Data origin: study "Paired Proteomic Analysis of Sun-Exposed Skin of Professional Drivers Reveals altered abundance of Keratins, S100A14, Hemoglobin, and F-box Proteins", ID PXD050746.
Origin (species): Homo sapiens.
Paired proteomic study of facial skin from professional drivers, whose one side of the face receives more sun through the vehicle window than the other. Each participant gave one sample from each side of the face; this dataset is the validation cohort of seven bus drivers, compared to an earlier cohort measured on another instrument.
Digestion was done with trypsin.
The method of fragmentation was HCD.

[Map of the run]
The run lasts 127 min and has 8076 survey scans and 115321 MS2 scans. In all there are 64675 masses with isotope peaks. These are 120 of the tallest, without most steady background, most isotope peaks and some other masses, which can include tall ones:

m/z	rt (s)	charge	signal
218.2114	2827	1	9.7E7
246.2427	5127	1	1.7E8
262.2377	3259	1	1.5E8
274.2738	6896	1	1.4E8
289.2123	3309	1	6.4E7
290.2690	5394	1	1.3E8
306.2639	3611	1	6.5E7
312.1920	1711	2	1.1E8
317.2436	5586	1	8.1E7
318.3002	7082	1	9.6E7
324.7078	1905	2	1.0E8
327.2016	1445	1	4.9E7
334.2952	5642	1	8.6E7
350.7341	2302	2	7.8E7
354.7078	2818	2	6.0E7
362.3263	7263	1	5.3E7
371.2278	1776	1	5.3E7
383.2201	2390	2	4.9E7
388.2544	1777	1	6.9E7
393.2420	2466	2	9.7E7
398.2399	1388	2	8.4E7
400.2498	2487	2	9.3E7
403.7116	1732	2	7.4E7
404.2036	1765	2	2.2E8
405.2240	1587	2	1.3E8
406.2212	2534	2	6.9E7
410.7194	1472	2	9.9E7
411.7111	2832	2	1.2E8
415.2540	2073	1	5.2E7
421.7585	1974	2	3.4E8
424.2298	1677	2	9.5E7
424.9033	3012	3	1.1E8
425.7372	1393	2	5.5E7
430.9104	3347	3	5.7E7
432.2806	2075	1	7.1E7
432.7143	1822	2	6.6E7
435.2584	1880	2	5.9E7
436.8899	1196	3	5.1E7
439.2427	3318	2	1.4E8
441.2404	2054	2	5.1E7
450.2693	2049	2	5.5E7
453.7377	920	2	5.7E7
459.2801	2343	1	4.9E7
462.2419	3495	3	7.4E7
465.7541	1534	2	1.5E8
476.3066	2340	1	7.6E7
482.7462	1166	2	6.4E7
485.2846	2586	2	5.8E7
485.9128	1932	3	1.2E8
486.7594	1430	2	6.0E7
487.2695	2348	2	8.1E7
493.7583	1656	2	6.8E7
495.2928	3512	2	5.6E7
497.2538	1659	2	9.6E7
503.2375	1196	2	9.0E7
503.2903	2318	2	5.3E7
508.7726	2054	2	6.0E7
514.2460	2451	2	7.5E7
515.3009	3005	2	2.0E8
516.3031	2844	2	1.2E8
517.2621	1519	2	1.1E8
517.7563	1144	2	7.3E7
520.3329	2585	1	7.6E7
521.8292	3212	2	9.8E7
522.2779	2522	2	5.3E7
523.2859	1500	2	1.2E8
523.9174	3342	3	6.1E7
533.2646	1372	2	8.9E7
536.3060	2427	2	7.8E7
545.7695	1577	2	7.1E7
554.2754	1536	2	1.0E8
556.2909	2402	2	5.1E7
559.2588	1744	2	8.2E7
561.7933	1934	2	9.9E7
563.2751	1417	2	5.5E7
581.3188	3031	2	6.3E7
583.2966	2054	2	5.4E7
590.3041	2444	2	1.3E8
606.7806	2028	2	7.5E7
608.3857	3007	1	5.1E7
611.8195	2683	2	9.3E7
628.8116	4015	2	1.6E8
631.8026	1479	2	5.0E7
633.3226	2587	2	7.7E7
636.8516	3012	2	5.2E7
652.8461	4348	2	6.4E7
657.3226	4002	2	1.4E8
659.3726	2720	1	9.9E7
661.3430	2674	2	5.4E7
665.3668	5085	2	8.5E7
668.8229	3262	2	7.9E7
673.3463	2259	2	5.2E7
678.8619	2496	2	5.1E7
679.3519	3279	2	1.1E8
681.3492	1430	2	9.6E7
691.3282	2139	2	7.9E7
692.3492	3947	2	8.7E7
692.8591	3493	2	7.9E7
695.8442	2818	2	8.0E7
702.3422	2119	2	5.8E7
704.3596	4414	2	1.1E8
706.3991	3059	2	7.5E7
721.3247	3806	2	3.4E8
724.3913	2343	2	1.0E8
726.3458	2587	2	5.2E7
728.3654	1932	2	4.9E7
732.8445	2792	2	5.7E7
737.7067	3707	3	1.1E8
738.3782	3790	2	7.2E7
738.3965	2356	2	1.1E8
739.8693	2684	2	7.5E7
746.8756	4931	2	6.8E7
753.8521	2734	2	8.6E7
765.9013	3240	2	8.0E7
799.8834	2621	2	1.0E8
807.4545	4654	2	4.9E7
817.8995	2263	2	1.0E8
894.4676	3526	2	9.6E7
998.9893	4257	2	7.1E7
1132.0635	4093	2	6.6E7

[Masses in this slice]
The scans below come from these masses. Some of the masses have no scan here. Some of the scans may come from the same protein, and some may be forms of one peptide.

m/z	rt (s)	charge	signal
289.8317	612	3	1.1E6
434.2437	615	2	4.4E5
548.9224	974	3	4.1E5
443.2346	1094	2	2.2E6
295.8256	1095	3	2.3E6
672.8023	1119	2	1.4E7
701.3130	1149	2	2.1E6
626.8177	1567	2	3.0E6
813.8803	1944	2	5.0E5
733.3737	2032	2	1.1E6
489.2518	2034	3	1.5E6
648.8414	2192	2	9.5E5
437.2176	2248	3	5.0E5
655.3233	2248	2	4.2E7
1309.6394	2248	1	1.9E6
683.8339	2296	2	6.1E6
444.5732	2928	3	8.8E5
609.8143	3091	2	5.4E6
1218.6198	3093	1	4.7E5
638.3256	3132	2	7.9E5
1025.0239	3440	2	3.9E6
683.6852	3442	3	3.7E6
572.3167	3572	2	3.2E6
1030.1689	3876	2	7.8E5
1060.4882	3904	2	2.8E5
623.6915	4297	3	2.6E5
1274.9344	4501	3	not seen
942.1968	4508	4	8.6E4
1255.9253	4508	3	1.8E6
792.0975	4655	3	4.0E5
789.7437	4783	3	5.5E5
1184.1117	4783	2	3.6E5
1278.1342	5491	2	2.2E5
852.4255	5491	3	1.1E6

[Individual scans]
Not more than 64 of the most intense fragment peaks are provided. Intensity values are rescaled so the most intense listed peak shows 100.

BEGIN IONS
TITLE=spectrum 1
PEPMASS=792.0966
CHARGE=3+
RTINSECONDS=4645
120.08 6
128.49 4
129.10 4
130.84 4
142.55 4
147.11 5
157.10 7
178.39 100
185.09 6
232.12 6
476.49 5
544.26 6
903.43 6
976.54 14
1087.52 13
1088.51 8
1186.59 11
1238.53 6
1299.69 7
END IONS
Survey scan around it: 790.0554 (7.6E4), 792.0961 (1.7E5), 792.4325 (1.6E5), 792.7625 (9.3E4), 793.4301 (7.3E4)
Candidate peptides:
  SPSSFNRPVDVLVPSVSLQAFK - probable, 90%
Fragment ions:
- 147.11: y1
- 976.54: y9
- 185.09: b2
- 1087.52: b10
- 544.26: b10²⁺
- 1186.59: b11
- 1299.69: b12
- 129.10: y1-H2O
- 157.10: a2
- 120.08: Imm-F

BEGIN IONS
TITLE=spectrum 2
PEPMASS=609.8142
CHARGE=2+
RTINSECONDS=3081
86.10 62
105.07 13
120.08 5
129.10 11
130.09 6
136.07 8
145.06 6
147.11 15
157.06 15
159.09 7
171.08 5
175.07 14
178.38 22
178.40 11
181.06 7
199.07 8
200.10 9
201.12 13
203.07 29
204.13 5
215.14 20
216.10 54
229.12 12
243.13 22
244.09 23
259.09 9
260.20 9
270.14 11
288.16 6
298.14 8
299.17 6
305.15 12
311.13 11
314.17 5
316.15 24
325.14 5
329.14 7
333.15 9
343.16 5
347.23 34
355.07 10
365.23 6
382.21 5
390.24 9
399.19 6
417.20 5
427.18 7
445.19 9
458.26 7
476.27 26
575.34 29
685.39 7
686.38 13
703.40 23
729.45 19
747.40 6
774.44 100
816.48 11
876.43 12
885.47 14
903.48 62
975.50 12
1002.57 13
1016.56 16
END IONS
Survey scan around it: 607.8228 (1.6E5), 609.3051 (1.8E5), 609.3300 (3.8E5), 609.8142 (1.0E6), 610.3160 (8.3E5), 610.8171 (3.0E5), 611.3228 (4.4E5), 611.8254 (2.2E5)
Candidate peptides:
  SDLEAQVESLK - secure, 99%
Fragment ions:
- 147.11: y1
- 260.20: y2
- 347.23: y3
- 476.27: y4
- 575.34: y5
- 703.40: y6
- 774.44: y7
- 903.48: y8
- 1016.56: y9
- 203.07: b2
- 316.15: b3
- 445.19: b4
- 129.10: y1-H2O
- 130.09: y1-NH3
- 458.26: y4-H2O
- 685.39: y6-H2O
- 686.38: y6-NH3
- 885.47: y8-H2O
- 298.14: b3-H2O
- 427.18: b4-H2O
- 175.07: a2
- 288.16: a3
- 417.20: a4
- 200.10: int. AQ
- 201.12: int. SL
- 215.14: int. LE-CO
- 229.12: int. DL
- 243.13: int. LE
- 299.17: int. AQV
- 311.13: int. EAQ-H2O
- 314.17: int. LEA
- 329.14: int. EAQ
- 86.10: Imm-L/I

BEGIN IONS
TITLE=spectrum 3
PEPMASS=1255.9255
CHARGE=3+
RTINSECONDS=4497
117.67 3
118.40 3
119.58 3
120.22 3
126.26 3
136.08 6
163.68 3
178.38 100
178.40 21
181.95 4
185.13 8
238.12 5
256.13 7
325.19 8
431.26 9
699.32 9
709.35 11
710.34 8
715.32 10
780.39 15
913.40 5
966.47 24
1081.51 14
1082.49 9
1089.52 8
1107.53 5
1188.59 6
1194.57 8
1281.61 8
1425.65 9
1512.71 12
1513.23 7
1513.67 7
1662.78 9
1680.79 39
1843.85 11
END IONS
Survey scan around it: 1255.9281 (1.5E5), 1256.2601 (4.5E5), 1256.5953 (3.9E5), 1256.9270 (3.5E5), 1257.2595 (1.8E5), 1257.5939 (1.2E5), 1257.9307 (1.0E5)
Candidate peptides:
  ALASVSGTEYQVGPTC[+57.0215]TTVYPASGSSIDWAYDNGIK - probable, 90%
Fragment ions:
- 431.26: y4
- 709.35: y6
- 780.39: y7
- 966.47: y8
- 1081.51: y9
- 1194.57: y10
- 1281.61: y11
- 1425.65: y13
- 1512.71: y14
- 1680.79: y16
- 1843.85: y17
- 1662.78: y31²⁺
- 185.13: b2
- 1107.53: b11
- 325.19: b4-H2O
- 1089.52: b11-H2O
- 1188.59: b12-H2O
- 238.12: int. GPT-H2O
- 256.13: int. GPT
- 136.08: Imm-Y

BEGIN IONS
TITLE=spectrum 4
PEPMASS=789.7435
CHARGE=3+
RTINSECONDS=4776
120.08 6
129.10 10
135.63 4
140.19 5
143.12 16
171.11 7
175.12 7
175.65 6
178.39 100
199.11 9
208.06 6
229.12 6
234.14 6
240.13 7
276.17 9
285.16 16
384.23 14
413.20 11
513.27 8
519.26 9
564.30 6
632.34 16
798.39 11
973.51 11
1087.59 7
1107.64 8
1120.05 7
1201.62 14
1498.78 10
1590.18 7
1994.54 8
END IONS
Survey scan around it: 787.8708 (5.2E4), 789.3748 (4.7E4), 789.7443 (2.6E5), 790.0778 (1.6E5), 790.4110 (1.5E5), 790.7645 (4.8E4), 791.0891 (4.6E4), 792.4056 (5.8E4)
Candidate peptides:
  [+57.0215]-LNVEVDAAPTVDLNQVLNETR - probable, 90%
Fragment ions:
- 175.12: y1
- 276.17: y2
- 519.26: y4
- 632.34: y5
- 973.51: y8
- 1201.62: y10
- 1498.78: y13
- 171.11: b1
- 285.16: b2
- 384.23: b3
- 798.39: b7
- 143.12: a1
- 199.11: int. PT
- 229.12: int. VE
- 240.13: int. AAP
- 413.20: int. PTVD

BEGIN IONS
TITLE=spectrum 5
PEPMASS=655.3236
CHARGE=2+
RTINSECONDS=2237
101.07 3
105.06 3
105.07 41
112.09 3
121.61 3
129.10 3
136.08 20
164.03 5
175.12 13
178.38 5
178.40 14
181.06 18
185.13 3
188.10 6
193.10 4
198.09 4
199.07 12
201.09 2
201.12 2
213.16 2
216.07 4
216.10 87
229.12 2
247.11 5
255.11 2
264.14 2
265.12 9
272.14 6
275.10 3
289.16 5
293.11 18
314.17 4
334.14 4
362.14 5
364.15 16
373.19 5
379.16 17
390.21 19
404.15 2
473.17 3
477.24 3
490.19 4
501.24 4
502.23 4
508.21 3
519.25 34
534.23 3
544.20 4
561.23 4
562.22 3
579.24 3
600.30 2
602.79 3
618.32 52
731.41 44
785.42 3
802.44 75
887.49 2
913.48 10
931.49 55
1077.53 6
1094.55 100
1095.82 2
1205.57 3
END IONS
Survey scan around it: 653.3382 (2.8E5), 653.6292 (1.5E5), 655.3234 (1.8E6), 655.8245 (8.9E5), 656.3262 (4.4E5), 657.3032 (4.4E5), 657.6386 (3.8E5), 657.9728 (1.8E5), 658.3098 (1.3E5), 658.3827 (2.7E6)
Candidate peptides:
  SQYEALVETNR - secure, 99%
Fragment ions:
- 175.12: y1
- 289.16: y2
- 390.21: y3
- 519.25: y4
- 618.32: y5
- 731.41: y6
- 802.44: y7
- 931.49: y8
- 1094.55: y9
- 216.10: b2
- 379.16: b3
- 508.21: b4
- 579.24: b5
- 272.14: y2-NH3
- 373.19: y3-NH3
- 501.24: y4-H2O
- 502.23: y4-NH3
- 785.42: y7-NH3
- 913.48: y8-H2O
- 1077.53: y9-NH3
- 198.09: b2-H2O
- 199.07: b2-NH3
- 362.14: b3-NH3
- 490.19: b4-H2O
- 561.23: b5-H2O
- 562.22: b5-NH3
- 188.10: a2
- 185.13: int. AL
- 201.09: int. EA
- 201.12: int. VE-CO
- 213.16: int. LV
- 229.12: int. VE
- 265.12: int. YE-CO
- 275.10: int. YE-H2O
- 293.11: int. YE
- 314.17: int. EAL
- 364.15: int. YEA
- 477.24: int. YEAL
- 101.07: Imm-Q
- 112.09: Imm-R-NH3
- 136.08: Imm-Y

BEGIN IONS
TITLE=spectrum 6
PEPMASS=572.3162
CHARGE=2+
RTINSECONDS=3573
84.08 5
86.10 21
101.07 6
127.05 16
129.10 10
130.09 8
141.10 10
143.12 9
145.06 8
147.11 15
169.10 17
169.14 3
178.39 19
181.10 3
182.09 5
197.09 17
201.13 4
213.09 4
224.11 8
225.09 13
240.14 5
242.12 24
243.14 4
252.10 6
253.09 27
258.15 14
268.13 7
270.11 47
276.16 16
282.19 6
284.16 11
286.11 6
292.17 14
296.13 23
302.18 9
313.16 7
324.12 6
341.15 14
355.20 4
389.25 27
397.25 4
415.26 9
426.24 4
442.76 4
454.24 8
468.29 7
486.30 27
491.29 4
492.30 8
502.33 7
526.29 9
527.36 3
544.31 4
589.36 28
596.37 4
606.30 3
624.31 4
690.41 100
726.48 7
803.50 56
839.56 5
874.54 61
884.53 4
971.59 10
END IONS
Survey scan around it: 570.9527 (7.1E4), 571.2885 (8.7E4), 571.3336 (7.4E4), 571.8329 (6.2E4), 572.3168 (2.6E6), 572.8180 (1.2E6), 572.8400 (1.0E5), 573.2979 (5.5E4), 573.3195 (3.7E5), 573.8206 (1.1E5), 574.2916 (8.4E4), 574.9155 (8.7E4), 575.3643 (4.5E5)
Candidate peptides:
  D[+57.0215]PAITSILEK - uncertain, 55%
  [+57.0215]-DPAITSILEK - outside chance, 35%
The site of the modification is ambiguous.
Fragment ions (top candidate):
- 147.11: y1
- 276.16: y2
- 389.25: y3
- 502.33: y4
- 589.36: y5
- 690.41: y6
- 803.50: y7
- 874.54: y8
- 971.59: y9
- 486.30: y9²⁺
- 270.11: b2
- 341.15: b3
- 454.24: b4
- 129.10: y1-H2O
- 130.09: y1-NH3
- 258.15: y2-H2O
- 252.10: b2-H2O
- 624.31: b6-H2O
- 145.06: a1
- 242.12: a2
- 313.16: a3
- 426.24: a4
- 141.10: int. PA-CO
- 169.10: int. PA
- 201.13: int. SI
- 243.14: int. LE
- 282.19: int. PAI
- 284.16: int. ITS-H2O
- 302.18: int. ITS
- 415.26: int. ITSI
- 84.08: Imm-K-NH3
- 86.10: Imm-L/I

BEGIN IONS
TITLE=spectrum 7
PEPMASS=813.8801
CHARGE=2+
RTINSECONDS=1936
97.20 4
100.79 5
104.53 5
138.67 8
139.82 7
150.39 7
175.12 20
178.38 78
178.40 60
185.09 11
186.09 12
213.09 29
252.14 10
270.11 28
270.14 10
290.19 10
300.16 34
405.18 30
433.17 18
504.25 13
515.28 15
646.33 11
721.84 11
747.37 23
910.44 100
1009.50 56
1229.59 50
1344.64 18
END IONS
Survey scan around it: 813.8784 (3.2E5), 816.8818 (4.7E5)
Candidate peptides:
  ANPDGYVYTQTQNR - secure, 99%
Fragment ions:
- 175.12: y1
- 646.33: y5
- 747.37: y6
- 910.44: y7
- 1009.50: y8
- 1229.59: y10
- 186.09: b2
- 185.09: int. PD-CO
- 213.09: int. PD
- 270.11: int. PDG
- 433.17: int. PDGY

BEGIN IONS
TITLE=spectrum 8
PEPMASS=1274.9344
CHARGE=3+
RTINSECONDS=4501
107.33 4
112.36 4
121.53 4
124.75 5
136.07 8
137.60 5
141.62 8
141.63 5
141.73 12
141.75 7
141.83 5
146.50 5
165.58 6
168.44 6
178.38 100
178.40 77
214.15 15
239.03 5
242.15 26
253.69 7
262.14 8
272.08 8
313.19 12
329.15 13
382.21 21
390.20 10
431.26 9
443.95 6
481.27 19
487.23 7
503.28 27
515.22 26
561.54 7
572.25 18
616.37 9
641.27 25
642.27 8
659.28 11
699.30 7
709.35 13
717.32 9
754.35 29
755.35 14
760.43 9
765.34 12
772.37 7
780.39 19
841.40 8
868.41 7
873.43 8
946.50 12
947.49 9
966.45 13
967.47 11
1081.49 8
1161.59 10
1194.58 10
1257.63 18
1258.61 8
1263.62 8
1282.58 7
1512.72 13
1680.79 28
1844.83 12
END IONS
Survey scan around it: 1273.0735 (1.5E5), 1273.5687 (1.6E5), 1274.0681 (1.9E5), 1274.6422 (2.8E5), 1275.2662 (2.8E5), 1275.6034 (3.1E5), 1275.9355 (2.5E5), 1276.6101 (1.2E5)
Candidate peptides:
  [+57.0215]-ALASVSGTEYQVGPTC[+57.0215]TTVYPASGSSIDWAYDNGIK - uncertain, 40%
Fragment ions:
- 431.26: y4
- 709.35: y6
- 780.39: y7
- 966.45: y8
- 1081.49: y9
- 1194.58: y10
- 1512.72: y14
- 1680.79: y16
- 242.15: b2
- 313.19: b3
- 873.43: b9
- 1263.62: b12
- 382.21: b4-H2O
- 481.27: b5-H2O
- 214.15: a2
- 136.07: Imm-Y

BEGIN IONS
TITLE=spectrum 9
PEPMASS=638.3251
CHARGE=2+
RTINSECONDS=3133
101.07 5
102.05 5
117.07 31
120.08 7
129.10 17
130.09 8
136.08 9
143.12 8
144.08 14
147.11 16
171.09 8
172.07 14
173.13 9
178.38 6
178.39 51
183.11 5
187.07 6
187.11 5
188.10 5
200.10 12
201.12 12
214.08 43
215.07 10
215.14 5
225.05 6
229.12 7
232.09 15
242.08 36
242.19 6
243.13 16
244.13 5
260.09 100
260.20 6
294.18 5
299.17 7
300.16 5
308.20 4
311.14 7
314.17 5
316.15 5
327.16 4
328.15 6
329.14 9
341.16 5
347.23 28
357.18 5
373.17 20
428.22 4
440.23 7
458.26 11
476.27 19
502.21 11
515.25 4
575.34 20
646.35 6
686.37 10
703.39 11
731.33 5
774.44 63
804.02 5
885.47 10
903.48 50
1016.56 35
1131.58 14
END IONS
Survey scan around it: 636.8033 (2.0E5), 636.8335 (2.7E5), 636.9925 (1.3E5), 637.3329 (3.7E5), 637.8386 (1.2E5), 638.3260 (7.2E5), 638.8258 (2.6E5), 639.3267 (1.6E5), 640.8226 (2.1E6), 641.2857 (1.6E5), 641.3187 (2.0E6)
Compared with scan 2, this peptide measures about 57.02 Da heavier. Shared peaks include that scan's y2, y3, y4, y5, y6, y7, y8 and y9. Moved by the same mass: scan 2's b2 to 260.09, b3 to 373.17, b4 to 502.21.
Candidate peptides:
  [+57.0215]-SDLEAQVESLK - probable, 85%
Fragment ions:
- 147.11: y1
- 260.20: y2
- 347.23: y3
- 476.27: y4
- 575.34: y5
- 703.39: y6
- 774.44: y7
- 903.48: y8
- 1016.56: y9
- 1131.58: y10
- 260.09: b2
- 373.17: b3
- 502.21: b4
- 129.10: y1-H2O
- 130.09: y1-NH3
- 242.19: y2-H2O
- 458.26: y4-H2O
- 686.37: y6-NH3
- 885.47: y8-H2O
- 242.08: b2-H2O
- 117.07: a1
- 232.09: a2
- 173.13: int. SL-CO
- 183.11: int. SL-H2O
- 200.10: int. AQ
- 201.12: int. SL
- 215.14: int. LE-CO
- 229.12: int. DL
- 243.13: int. LE
- 299.17: int. AQV
- 311.14: int. EAQ-H2O
- 314.17: int. LEA
- 316.15: int. VES
- 329.14: int. EAQ
- 357.18: int. QVE
- 428.22: int. EAQV
- 101.07: Imm-Q
- 102.05: Imm-E

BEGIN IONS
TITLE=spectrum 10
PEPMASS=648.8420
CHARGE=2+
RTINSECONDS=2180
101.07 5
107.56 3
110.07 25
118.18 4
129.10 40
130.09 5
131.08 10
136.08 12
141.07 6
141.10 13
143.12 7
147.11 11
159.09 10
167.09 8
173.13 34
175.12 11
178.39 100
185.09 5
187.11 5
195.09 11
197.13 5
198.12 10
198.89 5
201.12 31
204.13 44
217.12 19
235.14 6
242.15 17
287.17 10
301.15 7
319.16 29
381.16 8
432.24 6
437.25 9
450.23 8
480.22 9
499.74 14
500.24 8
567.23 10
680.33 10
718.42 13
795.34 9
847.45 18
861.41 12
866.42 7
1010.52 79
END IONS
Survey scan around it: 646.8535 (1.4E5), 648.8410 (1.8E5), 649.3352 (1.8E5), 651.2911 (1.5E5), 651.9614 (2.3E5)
Candidate peptides:
  [+57.0215]-TKYETELSLR - uncertain, 50%
  TK[+57.0215]YETELSLR - outside chance, 15%
The site of the modification is ambiguous.
Fragment ions (top candidate):
- 175.12: y1
- 718.42: y6
- 847.45: y7
- 1010.52: y8
- 287.17: b2
- 450.23: b3
- 680.33: b5
- 131.08: a1
- 136.08: Imm-Y

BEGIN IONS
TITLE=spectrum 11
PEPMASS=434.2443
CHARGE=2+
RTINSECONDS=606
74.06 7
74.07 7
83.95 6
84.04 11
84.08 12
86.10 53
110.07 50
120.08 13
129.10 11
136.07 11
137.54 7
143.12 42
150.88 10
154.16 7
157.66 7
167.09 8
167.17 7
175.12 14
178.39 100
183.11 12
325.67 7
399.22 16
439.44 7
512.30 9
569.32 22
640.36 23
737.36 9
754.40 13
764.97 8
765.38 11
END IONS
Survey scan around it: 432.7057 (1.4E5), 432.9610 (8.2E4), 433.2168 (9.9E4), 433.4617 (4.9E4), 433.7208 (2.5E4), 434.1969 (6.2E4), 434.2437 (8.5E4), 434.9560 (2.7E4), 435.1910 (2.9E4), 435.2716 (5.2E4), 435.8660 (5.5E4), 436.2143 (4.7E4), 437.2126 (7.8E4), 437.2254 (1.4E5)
Candidate peptides:
  LNAGIHSR - secure, 99%
Fragment ions:
- 175.12: y1
- 399.22: y3
- 512.30: y4
- 569.32: y5
- 640.36: y6
- 754.40: y7
- 737.36: y7-NH3
- 86.10: Imm-L/I
- 110.07: Imm-H

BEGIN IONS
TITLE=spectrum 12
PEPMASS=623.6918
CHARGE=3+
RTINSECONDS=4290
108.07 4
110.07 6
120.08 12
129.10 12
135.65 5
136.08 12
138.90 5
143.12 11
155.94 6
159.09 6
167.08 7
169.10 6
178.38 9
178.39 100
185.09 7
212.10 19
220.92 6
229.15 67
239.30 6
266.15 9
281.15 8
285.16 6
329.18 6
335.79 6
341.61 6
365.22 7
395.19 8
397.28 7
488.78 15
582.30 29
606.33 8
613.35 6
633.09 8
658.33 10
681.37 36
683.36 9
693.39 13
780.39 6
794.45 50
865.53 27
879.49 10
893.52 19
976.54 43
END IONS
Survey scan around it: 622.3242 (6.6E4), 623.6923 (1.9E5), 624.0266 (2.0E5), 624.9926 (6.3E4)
Compared with scan 1, the neutral mass is about 505.21 Da lighter. Recurring here: scan 1's y9. Shifted by that mass: that scan's b10 to 582.30 (b5 here), b11 to 681.37 (b6 here).
Candidate peptides:
  NRPVDVLVPSVSLQAFK - probable, 90%
Fragment ions:
- 365.22: y3
- 693.39: y6
- 879.49: y8
- 976.54: y9
- 488.78: y9²⁺
- 582.30: b5
- 681.37: b6
- 794.45: b7
- 893.52: b8
- 129.10: y1-H2O
- 865.53: a8
- 329.18: int. SLQ
- 120.08: Imm-F

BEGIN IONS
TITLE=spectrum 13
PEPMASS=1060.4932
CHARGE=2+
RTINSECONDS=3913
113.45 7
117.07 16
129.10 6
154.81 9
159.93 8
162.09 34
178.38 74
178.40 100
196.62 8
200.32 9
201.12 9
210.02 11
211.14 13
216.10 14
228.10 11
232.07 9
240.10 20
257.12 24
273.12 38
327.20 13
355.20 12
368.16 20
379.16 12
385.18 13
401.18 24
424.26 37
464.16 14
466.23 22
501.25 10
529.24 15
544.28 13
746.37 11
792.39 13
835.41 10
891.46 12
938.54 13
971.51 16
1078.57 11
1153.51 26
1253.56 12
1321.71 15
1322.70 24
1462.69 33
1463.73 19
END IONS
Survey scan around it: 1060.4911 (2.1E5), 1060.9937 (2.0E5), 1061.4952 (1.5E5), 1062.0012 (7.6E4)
Candidate peptides:
  [+57.0215]-SQQQEPLVC[+57.0215]ASYQSYFK - outside chance, 35%
Fragment ions:
- 544.28: y4
- 835.41: y6
- 1153.51: y9
- 1462.69: y12
- 273.12: b2
- 401.18: b3
- 529.24: b4
- 129.10: y1-H2O
- 117.07: a1
- 379.16: int. SYQ
- 385.18: int. QQQ

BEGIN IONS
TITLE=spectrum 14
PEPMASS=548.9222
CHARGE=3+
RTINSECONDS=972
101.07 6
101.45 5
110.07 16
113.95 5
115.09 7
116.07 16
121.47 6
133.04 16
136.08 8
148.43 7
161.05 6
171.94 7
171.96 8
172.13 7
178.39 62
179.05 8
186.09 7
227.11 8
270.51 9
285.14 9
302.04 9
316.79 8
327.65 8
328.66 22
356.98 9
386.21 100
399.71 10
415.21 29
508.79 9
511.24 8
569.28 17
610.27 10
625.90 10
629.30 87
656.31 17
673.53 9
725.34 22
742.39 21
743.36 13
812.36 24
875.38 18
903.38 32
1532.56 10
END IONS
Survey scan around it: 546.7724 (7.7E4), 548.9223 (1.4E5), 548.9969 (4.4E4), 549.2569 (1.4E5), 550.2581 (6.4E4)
Candidate peptides:
  [+57.0215]-SRNPGSSC[+57.0215]IGADPNR - outside chance, 35%
Fragment ions:
- 386.21: y3
- 629.30: y6
- 742.39: y7
- 415.21: b3
- 569.28: b5
- 285.14: b5²⁺
- 656.31: b6
- 328.66: b6²⁺
- 903.38: b8
- 725.34: b7-H2O
- 875.38: a8
- 133.04: Imm-C(cam)

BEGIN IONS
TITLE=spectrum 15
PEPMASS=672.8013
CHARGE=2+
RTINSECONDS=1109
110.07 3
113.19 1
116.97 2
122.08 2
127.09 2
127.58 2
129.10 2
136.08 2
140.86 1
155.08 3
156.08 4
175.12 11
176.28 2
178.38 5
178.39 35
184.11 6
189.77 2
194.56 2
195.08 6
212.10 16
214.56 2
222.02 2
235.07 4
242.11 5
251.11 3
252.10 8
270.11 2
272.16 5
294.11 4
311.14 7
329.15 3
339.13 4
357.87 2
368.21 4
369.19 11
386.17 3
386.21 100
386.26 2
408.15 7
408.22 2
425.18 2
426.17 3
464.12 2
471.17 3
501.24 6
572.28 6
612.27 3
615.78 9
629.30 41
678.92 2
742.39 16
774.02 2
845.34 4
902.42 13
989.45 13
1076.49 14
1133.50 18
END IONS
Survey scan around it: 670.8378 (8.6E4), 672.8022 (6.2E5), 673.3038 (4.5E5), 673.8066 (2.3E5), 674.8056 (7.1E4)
Candidate peptides:
  NPGSSC[+57.0215]IGADPNR - secure, 99%
Fragment ions:
- 175.12: y1
- 386.21: y3
- 501.24: y4
- 572.28: y5
- 629.30: y6
- 742.39: y7
- 902.42: y8
- 989.45: y9
- 1076.49: y10
- 1133.50: y11
- 615.78: y12²⁺
- 212.10: b2
- 368.21: y3-H2O
- 369.19: y3-NH3
- 612.27: y6-NH3
- 195.08: b2-NH3
- 251.11: b3-H2O
- 252.10: b3-NH3
- 339.13: b4-NH3
- 425.18: b5-H2O
- 426.17: b5-NH3
- 184.11: a2
- 127.09: int. PG-CO
- 155.08: int. PG
- 242.11: int. PGS
- 329.15: int. PGSS

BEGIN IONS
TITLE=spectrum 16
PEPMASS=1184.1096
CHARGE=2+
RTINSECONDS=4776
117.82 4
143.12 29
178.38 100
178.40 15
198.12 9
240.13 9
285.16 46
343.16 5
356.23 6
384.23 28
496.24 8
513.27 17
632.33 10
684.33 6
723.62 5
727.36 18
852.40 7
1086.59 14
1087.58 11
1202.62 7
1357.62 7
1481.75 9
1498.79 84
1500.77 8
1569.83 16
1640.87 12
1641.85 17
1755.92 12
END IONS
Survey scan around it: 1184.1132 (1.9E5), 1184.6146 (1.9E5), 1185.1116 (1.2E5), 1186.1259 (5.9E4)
Candidate peptides:
  [+57.0215]-LNVEVDAAPTVDLNQVLNETR - outside chance, 35%
Fragment ions:
- 632.33: y5
- 1086.59: y9
- 1498.79: y13
- 1569.83: y14
- 1640.87: y15
- 285.16: b2
- 384.23: b3
- 513.27: b4
- 727.36: b6
- 1481.75: y13-NH3
- 496.24: b4-NH3
- 852.40: b8-NH3
- 143.12: a1
- 356.23: a3
- 240.13: int. AAP
- 343.16: int. NVE

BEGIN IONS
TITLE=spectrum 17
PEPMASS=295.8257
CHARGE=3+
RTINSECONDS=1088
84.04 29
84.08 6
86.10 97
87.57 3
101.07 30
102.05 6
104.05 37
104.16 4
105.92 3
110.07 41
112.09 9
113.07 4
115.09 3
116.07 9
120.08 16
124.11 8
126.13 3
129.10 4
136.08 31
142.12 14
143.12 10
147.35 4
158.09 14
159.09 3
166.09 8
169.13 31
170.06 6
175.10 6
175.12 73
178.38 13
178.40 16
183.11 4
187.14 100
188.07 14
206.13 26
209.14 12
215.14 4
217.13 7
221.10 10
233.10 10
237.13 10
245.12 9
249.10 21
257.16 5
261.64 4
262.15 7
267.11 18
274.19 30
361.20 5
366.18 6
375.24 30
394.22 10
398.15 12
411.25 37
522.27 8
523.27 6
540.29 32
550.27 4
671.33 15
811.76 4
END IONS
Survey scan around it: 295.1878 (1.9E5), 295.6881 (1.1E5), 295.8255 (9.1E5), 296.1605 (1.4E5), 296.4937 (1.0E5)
Candidate peptides:
  TIMEHVR - secure, 99%
Fragment ions:
- 175.12: y1
- 274.19: y2
- 411.25: y3
- 206.13: y3²⁺
- 540.29: y4
- 671.33: y5
- 215.14: b2
- 158.09: y1-NH3
- 257.16: y2-NH3
- 394.22: y3-NH3
- 522.27: y4-H2O
- 523.27: y4-NH3
- 261.64: y4-H2O²⁺
- 187.14: a2
- 209.14: int. HV-CO
- 237.13: int. HV
- 249.10: int. EH-H2O
- 267.11: int. EH
- 366.18: int. EHV
- 398.15: int. MEH
- 84.04: Imm-E-H2O
- 86.10: Imm-L/I
- 102.05: Imm-E
- 104.05: Imm-M
- 110.07: Imm-H
- 112.09: Imm-R-NH3

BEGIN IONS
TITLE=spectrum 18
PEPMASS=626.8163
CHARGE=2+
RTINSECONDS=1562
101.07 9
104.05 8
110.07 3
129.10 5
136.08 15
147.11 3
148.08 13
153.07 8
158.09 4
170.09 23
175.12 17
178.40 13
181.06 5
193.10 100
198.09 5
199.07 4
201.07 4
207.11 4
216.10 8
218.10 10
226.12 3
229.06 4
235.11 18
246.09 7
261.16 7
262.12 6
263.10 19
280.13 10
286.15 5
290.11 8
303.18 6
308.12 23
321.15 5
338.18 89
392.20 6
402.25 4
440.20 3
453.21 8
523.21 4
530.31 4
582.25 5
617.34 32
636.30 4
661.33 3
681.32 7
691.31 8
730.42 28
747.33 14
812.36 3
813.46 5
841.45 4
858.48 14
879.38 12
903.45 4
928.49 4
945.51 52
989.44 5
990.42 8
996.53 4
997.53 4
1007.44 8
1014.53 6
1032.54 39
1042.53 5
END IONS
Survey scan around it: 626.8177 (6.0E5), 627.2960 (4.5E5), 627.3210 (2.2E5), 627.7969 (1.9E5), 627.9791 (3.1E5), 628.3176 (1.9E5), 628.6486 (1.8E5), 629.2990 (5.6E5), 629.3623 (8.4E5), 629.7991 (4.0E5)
Candidate peptides:
  [+57.0215]-YSSQLSQVQR - favoured, 75%
Fragment ions:
- 175.12: y1
- 303.18: y2
- 402.25: y3
- 530.31: y4
- 617.34: y5
- 730.42: y6
- 858.48: y7
- 945.51: y8
- 1032.54: y9
- 308.12: b2
- 523.21: b4
- 636.30: b5
- 158.09: y1-NH3
- 286.15: y2-NH3
- 841.45: y7-NH3
- 928.49: y8-NH3
- 1014.53: y9-H2O
- 290.11: b2-H2O
- 193.10: a1
- 280.13: a2
- 198.09: int. SQ-H2O
- 216.10: int. SQ
- 101.07: Imm-Q
- 136.08: Imm-Y

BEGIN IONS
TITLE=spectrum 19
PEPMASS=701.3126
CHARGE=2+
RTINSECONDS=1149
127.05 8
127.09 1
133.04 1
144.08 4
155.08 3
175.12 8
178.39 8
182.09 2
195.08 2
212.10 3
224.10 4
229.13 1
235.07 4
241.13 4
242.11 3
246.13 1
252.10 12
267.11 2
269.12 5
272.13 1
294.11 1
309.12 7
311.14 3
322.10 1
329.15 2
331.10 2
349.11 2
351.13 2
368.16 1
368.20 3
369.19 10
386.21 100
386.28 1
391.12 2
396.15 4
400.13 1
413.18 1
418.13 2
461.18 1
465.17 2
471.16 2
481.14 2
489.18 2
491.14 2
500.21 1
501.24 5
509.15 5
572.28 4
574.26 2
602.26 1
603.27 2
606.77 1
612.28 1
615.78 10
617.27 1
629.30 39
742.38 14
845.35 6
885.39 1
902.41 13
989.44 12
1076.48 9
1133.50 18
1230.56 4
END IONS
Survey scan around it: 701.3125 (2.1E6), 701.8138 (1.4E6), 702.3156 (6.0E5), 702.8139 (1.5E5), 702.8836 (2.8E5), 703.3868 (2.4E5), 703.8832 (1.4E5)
Relative to scan 15, the neutral mass is about 57.02 Da heavier. Recurring here: that scan's y5, y6, y7, y8, y9, y10, y11 and y12²⁺. Moved by the same mass: that scan's b2 to 269.12.
Candidate peptides:
  [+57.0215]-NPGSSC[+57.0215]IGADPNR - favoured, 75%
Fragment ions:
- 175.12: y1
- 386.21: y3
- 501.24: y4
- 572.28: y5
- 629.30: y6
- 742.38: y7
- 902.41: y8
- 989.44: y9
- 1076.48: y10
- 1133.50: y11
- 1230.56: y12
- 615.78: y12²⁺
- 269.12: b2
- 413.18: b4
- 500.21: b5
- 272.13: y2-NH3
- 368.20: y3-H2O
- 369.19: y3-NH3
- 612.28: y6-NH3
- 885.39: y8-NH3
- 606.77: y12-H2O²⁺
- 252.10: b2-NH3
- 309.12: b3-NH3
- 396.15: b4-NH3
- 144.08: a1
- 241.13: a2
- 127.09: int. PG-CO
- 155.08: int. PG
- 212.10: int. PN
- 224.10: int. PGS-H2O
- 242.11: int. PGS
- 329.15: int. PGSS
- 489.18: int. PGSSC[+57.0215]
- 602.26: int. PGSSC[+57.0215]I
- 133.04: Imm-C(cam)

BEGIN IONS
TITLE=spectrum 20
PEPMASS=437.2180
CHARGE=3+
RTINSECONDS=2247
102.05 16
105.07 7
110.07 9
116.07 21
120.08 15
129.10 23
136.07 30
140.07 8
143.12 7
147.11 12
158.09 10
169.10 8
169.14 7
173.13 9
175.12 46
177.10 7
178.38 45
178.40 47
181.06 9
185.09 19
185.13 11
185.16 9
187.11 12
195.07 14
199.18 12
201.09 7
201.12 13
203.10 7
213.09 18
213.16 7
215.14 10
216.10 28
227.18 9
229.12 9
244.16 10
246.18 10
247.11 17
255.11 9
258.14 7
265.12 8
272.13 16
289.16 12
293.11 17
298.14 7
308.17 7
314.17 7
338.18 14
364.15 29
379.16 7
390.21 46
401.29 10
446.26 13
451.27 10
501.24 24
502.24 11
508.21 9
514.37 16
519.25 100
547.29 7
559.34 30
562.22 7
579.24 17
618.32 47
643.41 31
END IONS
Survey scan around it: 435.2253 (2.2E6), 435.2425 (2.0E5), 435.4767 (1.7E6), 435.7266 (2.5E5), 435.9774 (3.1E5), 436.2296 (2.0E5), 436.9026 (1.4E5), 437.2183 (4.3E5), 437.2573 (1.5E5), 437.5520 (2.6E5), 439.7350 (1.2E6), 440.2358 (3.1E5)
The same neutral mass as scan 5, in a different charge state and at about the same time. Recurring here: that scan's b3, b4, b5, y1, y2, y3, y4 and y5.
Candidate peptides:
  SQYEALVETNR - secure, 99%
Fragment ions:
- 175.12: y1
- 289.16: y2
- 390.21: y3
- 519.25: y4
- 618.32: y5
- 216.10: b2
- 379.16: b3
- 508.21: b4
- 579.24: b5
- 158.09: y1-NH3
- 272.13: y2-NH3
- 501.24: y4-H2O
- 314.17: int. EAL
- 364.15: int. YEA
- 102.05: Imm-E
- 136.07: Imm-Y

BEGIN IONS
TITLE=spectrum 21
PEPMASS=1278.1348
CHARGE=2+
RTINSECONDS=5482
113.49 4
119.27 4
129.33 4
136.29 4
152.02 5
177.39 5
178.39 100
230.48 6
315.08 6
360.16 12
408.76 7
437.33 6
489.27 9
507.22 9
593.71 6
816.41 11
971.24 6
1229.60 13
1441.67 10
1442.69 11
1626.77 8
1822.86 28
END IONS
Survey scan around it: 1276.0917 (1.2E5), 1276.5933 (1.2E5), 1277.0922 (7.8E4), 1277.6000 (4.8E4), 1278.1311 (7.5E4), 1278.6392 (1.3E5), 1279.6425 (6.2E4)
Candidate peptides:
  MDIFLLPVANPDGYVYTQTQNR - probable, 90%
Fragment ions:
- 1229.60: y10
- 1441.67: y12
- 1626.77: y14
- 1822.86: y16
- 360.16: b3
- 507.22: b4
- 489.27: int. DIFL

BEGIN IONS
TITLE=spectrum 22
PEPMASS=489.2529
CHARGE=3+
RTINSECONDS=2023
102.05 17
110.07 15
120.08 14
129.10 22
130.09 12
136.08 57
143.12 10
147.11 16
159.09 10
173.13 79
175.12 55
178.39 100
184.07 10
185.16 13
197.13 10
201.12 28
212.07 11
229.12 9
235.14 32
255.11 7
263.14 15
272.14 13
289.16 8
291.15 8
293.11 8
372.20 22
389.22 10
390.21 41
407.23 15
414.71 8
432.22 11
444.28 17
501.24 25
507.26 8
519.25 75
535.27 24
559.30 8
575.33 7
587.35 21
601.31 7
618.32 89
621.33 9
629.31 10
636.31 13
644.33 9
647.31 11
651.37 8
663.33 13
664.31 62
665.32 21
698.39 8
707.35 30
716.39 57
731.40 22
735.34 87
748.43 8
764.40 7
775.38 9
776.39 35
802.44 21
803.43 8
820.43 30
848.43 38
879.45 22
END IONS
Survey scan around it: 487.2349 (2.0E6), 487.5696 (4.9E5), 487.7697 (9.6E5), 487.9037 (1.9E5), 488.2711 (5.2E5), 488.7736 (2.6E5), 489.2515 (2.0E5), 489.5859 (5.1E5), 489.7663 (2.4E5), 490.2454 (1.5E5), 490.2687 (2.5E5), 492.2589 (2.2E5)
Against scan 5, this peptide measures about 156.10 Da heavier. Shared peaks include that scan's y1, y2, y3, y4, y5, y6 and y7. Shifted by that mass: scan 5's b2 to 372.20 (b3 here), b3 to 535.27 (b4 here), b4 to 664.31 (b5 here), b5 to 735.34 (b6 here).
Candidate peptides:
  RSQYEALVETNR - secure, 99%
Fragment ions:
- 175.12: y1
- 289.16: y2
- 390.21: y3
- 519.25: y4
- 618.32: y5
- 731.40: y6
- 802.44: y7
- 372.20: b3
- 535.27: b4
- 664.31: b5
- 735.34: b6
- 848.43: b7
- 272.14: y2-NH3
- 501.24: y4-H2O
- 507.26: a4
- 636.31: a5
- 707.35: a6
- 820.43: a7
- 201.12: int. VE-CO
- 229.12: int. VE
- 293.11: int. YE
- 102.05: Imm-E
- 136.08: Imm-Y

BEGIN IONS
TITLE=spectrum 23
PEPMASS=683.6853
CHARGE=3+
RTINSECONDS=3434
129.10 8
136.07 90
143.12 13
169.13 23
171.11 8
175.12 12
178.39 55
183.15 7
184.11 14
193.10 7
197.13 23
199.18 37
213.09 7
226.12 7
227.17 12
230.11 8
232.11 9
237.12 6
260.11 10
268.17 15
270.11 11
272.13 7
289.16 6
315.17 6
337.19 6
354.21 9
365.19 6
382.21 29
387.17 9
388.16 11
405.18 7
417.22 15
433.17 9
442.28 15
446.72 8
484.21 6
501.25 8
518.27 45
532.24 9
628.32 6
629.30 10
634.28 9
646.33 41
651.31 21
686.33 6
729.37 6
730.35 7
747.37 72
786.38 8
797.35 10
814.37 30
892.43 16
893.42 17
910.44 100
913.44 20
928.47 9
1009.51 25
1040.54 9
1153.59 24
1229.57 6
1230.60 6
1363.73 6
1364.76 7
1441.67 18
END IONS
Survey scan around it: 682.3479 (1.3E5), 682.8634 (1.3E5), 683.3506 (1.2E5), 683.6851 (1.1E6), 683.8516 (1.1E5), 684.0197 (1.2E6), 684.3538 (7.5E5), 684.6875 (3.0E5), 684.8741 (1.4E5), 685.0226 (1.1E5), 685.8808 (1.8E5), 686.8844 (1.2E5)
Compared with scan 7, this peptide measures about 422.29 Da heavier. Recurring here: scan 7's y1, y5, y6, y7 and y8.
Candidate peptides:
  LLPVANPDGYVYTQTQNR - secure, 99%
Fragment ions:
- 175.12: y1
- 289.16: y2
- 417.22: y3
- 518.27: y4
- 646.33: y5
- 747.37: y6
- 910.44: y7
- 1009.51: y8
- 1441.67: y12
- 227.17: b2
- 1040.54: b10
- 272.13: y2-NH3
- 501.25: y4-NH3
- 628.32: y5-H2O
- 629.30: y5-NH3
- 729.37: y6-H2O
- 730.35: y6-NH3
- 365.19: y6-H2O²⁺
- 892.43: y7-H2O
- 893.42: y7-NH3
- 446.72: y7-H2O²⁺
- 199.18: a2
- 143.12: int. VA-CO
- 169.13: int. PV-CO
- 171.11: int. VA
- 197.13: int. PV
- 213.09: int. PD
- 230.11: int. TQ
- 268.17: int. PVA
- 270.11: int. PDG
- 382.21: int. PVAN
- 433.17: int. PDGY
- 532.24: int. PDGYV
- 136.07: Imm-Y

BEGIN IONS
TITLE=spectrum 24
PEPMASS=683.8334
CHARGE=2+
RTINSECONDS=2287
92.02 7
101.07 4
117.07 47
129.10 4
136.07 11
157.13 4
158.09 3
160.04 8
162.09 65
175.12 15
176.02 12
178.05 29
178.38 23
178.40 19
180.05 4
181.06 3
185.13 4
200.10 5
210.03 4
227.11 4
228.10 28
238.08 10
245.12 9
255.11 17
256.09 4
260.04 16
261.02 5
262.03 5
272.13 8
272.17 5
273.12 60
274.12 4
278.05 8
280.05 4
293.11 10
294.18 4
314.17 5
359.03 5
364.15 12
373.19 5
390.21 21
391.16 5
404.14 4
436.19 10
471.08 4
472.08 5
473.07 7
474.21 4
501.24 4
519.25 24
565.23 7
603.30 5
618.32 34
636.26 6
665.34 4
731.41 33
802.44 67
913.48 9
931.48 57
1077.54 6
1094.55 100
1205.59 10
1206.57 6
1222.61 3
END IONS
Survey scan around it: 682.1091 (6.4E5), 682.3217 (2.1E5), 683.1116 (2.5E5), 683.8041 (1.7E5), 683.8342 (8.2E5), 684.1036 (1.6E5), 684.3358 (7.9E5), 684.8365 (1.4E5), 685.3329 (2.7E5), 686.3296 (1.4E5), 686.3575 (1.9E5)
Against scan 5, this peptide measures about 57.02 Da heavier. The peaks in common include scan 5's y1, y3, y4, y5, y6, y7, y8 and y9. Shifted by that mass: that scan's b2 to 273.12, b3 to 436.19, b4 to 565.23.
Candidate peptides:
  [+57.0215]-SQYEALVETNR - probable, 90%
Fragment ions:
- 175.12: y1
- 390.21: y3
- 519.25: y4
- 618.32: y5
- 731.41: y6
- 802.44: y7
- 931.48: y8
- 1094.55: y9
- 1222.61: y10
- 273.12: b2
- 436.19: b3
- 565.23: b4
- 158.09: y1-NH3
- 272.13: y2-NH3
- 373.19: y3-NH3
- 501.24: y4-H2O
- 913.48: y8-H2O
- 1205.59: y10-NH3
- 255.11: b2-H2O
- 256.09: b2-NH3
- 117.07: a1
- 245.12: a2
- 157.13: int. AL-CO
- 185.13: int. AL
- 293.11: int. YE
- 314.17: int. EAL
- 364.15: int. YEA
- 101.07: Imm-Q
- 136.07: Imm-Y

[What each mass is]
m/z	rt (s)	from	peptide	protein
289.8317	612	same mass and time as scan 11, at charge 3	LNAGIHSR	CPA4
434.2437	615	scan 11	LNAGIHSR	CPA4
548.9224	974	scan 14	[+57.0215]-SRNPGSSC[+57.0215]IGADPNR (only a guess)	CPA4, if the peptide is right
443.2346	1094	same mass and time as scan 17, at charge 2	TIMEHVR	CPA4
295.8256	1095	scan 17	TIMEHVR	CPA4
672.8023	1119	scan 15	NPGSSC[+57.0215]IGADPNR	CPA4
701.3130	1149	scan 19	[+57.0215]-NPGSSC[+57.0215]IGADPNR (uncertain)	CPA4, if the peptide is right
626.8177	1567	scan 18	[+57.0215]-YSSQLSQVQR (uncertain)	KRT33A (or a close relative), if the peptide is right
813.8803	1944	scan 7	ANPDGYVYTQTQNR	CPA4
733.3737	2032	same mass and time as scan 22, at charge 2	RSQYEALVETNR	KRT33A (or a close relative)
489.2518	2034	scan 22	RSQYEALVETNR	KRT33A (or a close relative)
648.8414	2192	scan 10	[+57.0215]-TKYETELSLR (uncertain)	KRT33A (or a close relative), if the peptide is right
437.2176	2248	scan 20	SQYEALVETNR	KRT33A (or a close relative)
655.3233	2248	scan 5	SQYEALVETNR	KRT33A (or a close relative)
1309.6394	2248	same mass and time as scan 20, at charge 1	SQYEALVETNR	KRT33A (or a close relative)
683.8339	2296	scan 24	[+57.0215]-SQYEALVETNR	KRT33A (or a close relative)
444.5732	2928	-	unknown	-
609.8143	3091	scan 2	SDLEAQVESLK	KRT33A (or a close relative)
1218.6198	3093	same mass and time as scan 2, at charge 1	SDLEAQVESLK	KRT33A (or a close relative)
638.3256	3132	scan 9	[+57.0215]-SDLEAQVESLK	KRT33A (or a close relative)
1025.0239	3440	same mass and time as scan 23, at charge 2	LLPVANPDGYVYTQTQNR	CPA4
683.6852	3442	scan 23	LLPVANPDGYVYTQTQNR	CPA4
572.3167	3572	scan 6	D[+57.0215]PAITSILEK (site uncertain)	CPA4
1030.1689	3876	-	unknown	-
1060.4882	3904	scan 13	[+57.0215]-SQQQEPLVC[+57.0215]ASYQSYFK (only a guess)	KRT33A (or a close relative), if the peptide is right
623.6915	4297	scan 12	NRPVDVLVPSVSLQAFK	CPA4
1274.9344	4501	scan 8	[+57.0215]-ALASVSGTEYQVGPTC[+57.0215]TTVYPASGSSIDWAYDNGIK (only a guess)	CPA4, if the peptide is right
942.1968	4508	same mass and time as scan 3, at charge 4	ALASVSGTEYQVGPTC[+57.0215]TTVYPASGSSIDWAYDNGIK	CPA4
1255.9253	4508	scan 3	ALASVSGTEYQVGPTC[+57.0215]TTVYPASGSSIDWAYDNGIK	CPA4
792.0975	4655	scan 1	SPSSFNRPVDVLVPSVSLQAFK	CPA4
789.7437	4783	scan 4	[+57.0215]-LNVEVDAAPTVDLNQVLNETR	KRT33A (or a close relative)
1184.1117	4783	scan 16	[+57.0215]-LNVEVDAAPTVDLNQVLNETR (only a guess)	KRT33A (or a close relative), if the peptide is right
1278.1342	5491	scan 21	MDIFLLPVANPDGYVYTQTQNR	CPA4
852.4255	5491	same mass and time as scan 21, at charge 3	MDIFLLPVANPDGYVYTQTQNR	CPA4

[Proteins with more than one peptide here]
- Scans 1, 3, 6, 7, 11, 12, 15, 17, 21 and 23: 10 peptides of Carboxypeptidase A4 (CPA4, Q9UI42). These scans cover residues 56-77, 176-183, 205-236, 245-257, 341-376 and 411-417 of its 421 residues. Scans 8, 14 and 19 may belong here too.
- Scans 2, 4, 5, 9, 20, 22 and 24: 4 peptides of Keratin, type I cuticular Ha3-I (KRT33A, O76009). These scans cover residues 174-184 and 209-240 of its 404 residues. 3 of the peptides could also come from a close relative. Scans 10, 13, 16 and 18 may belong here too.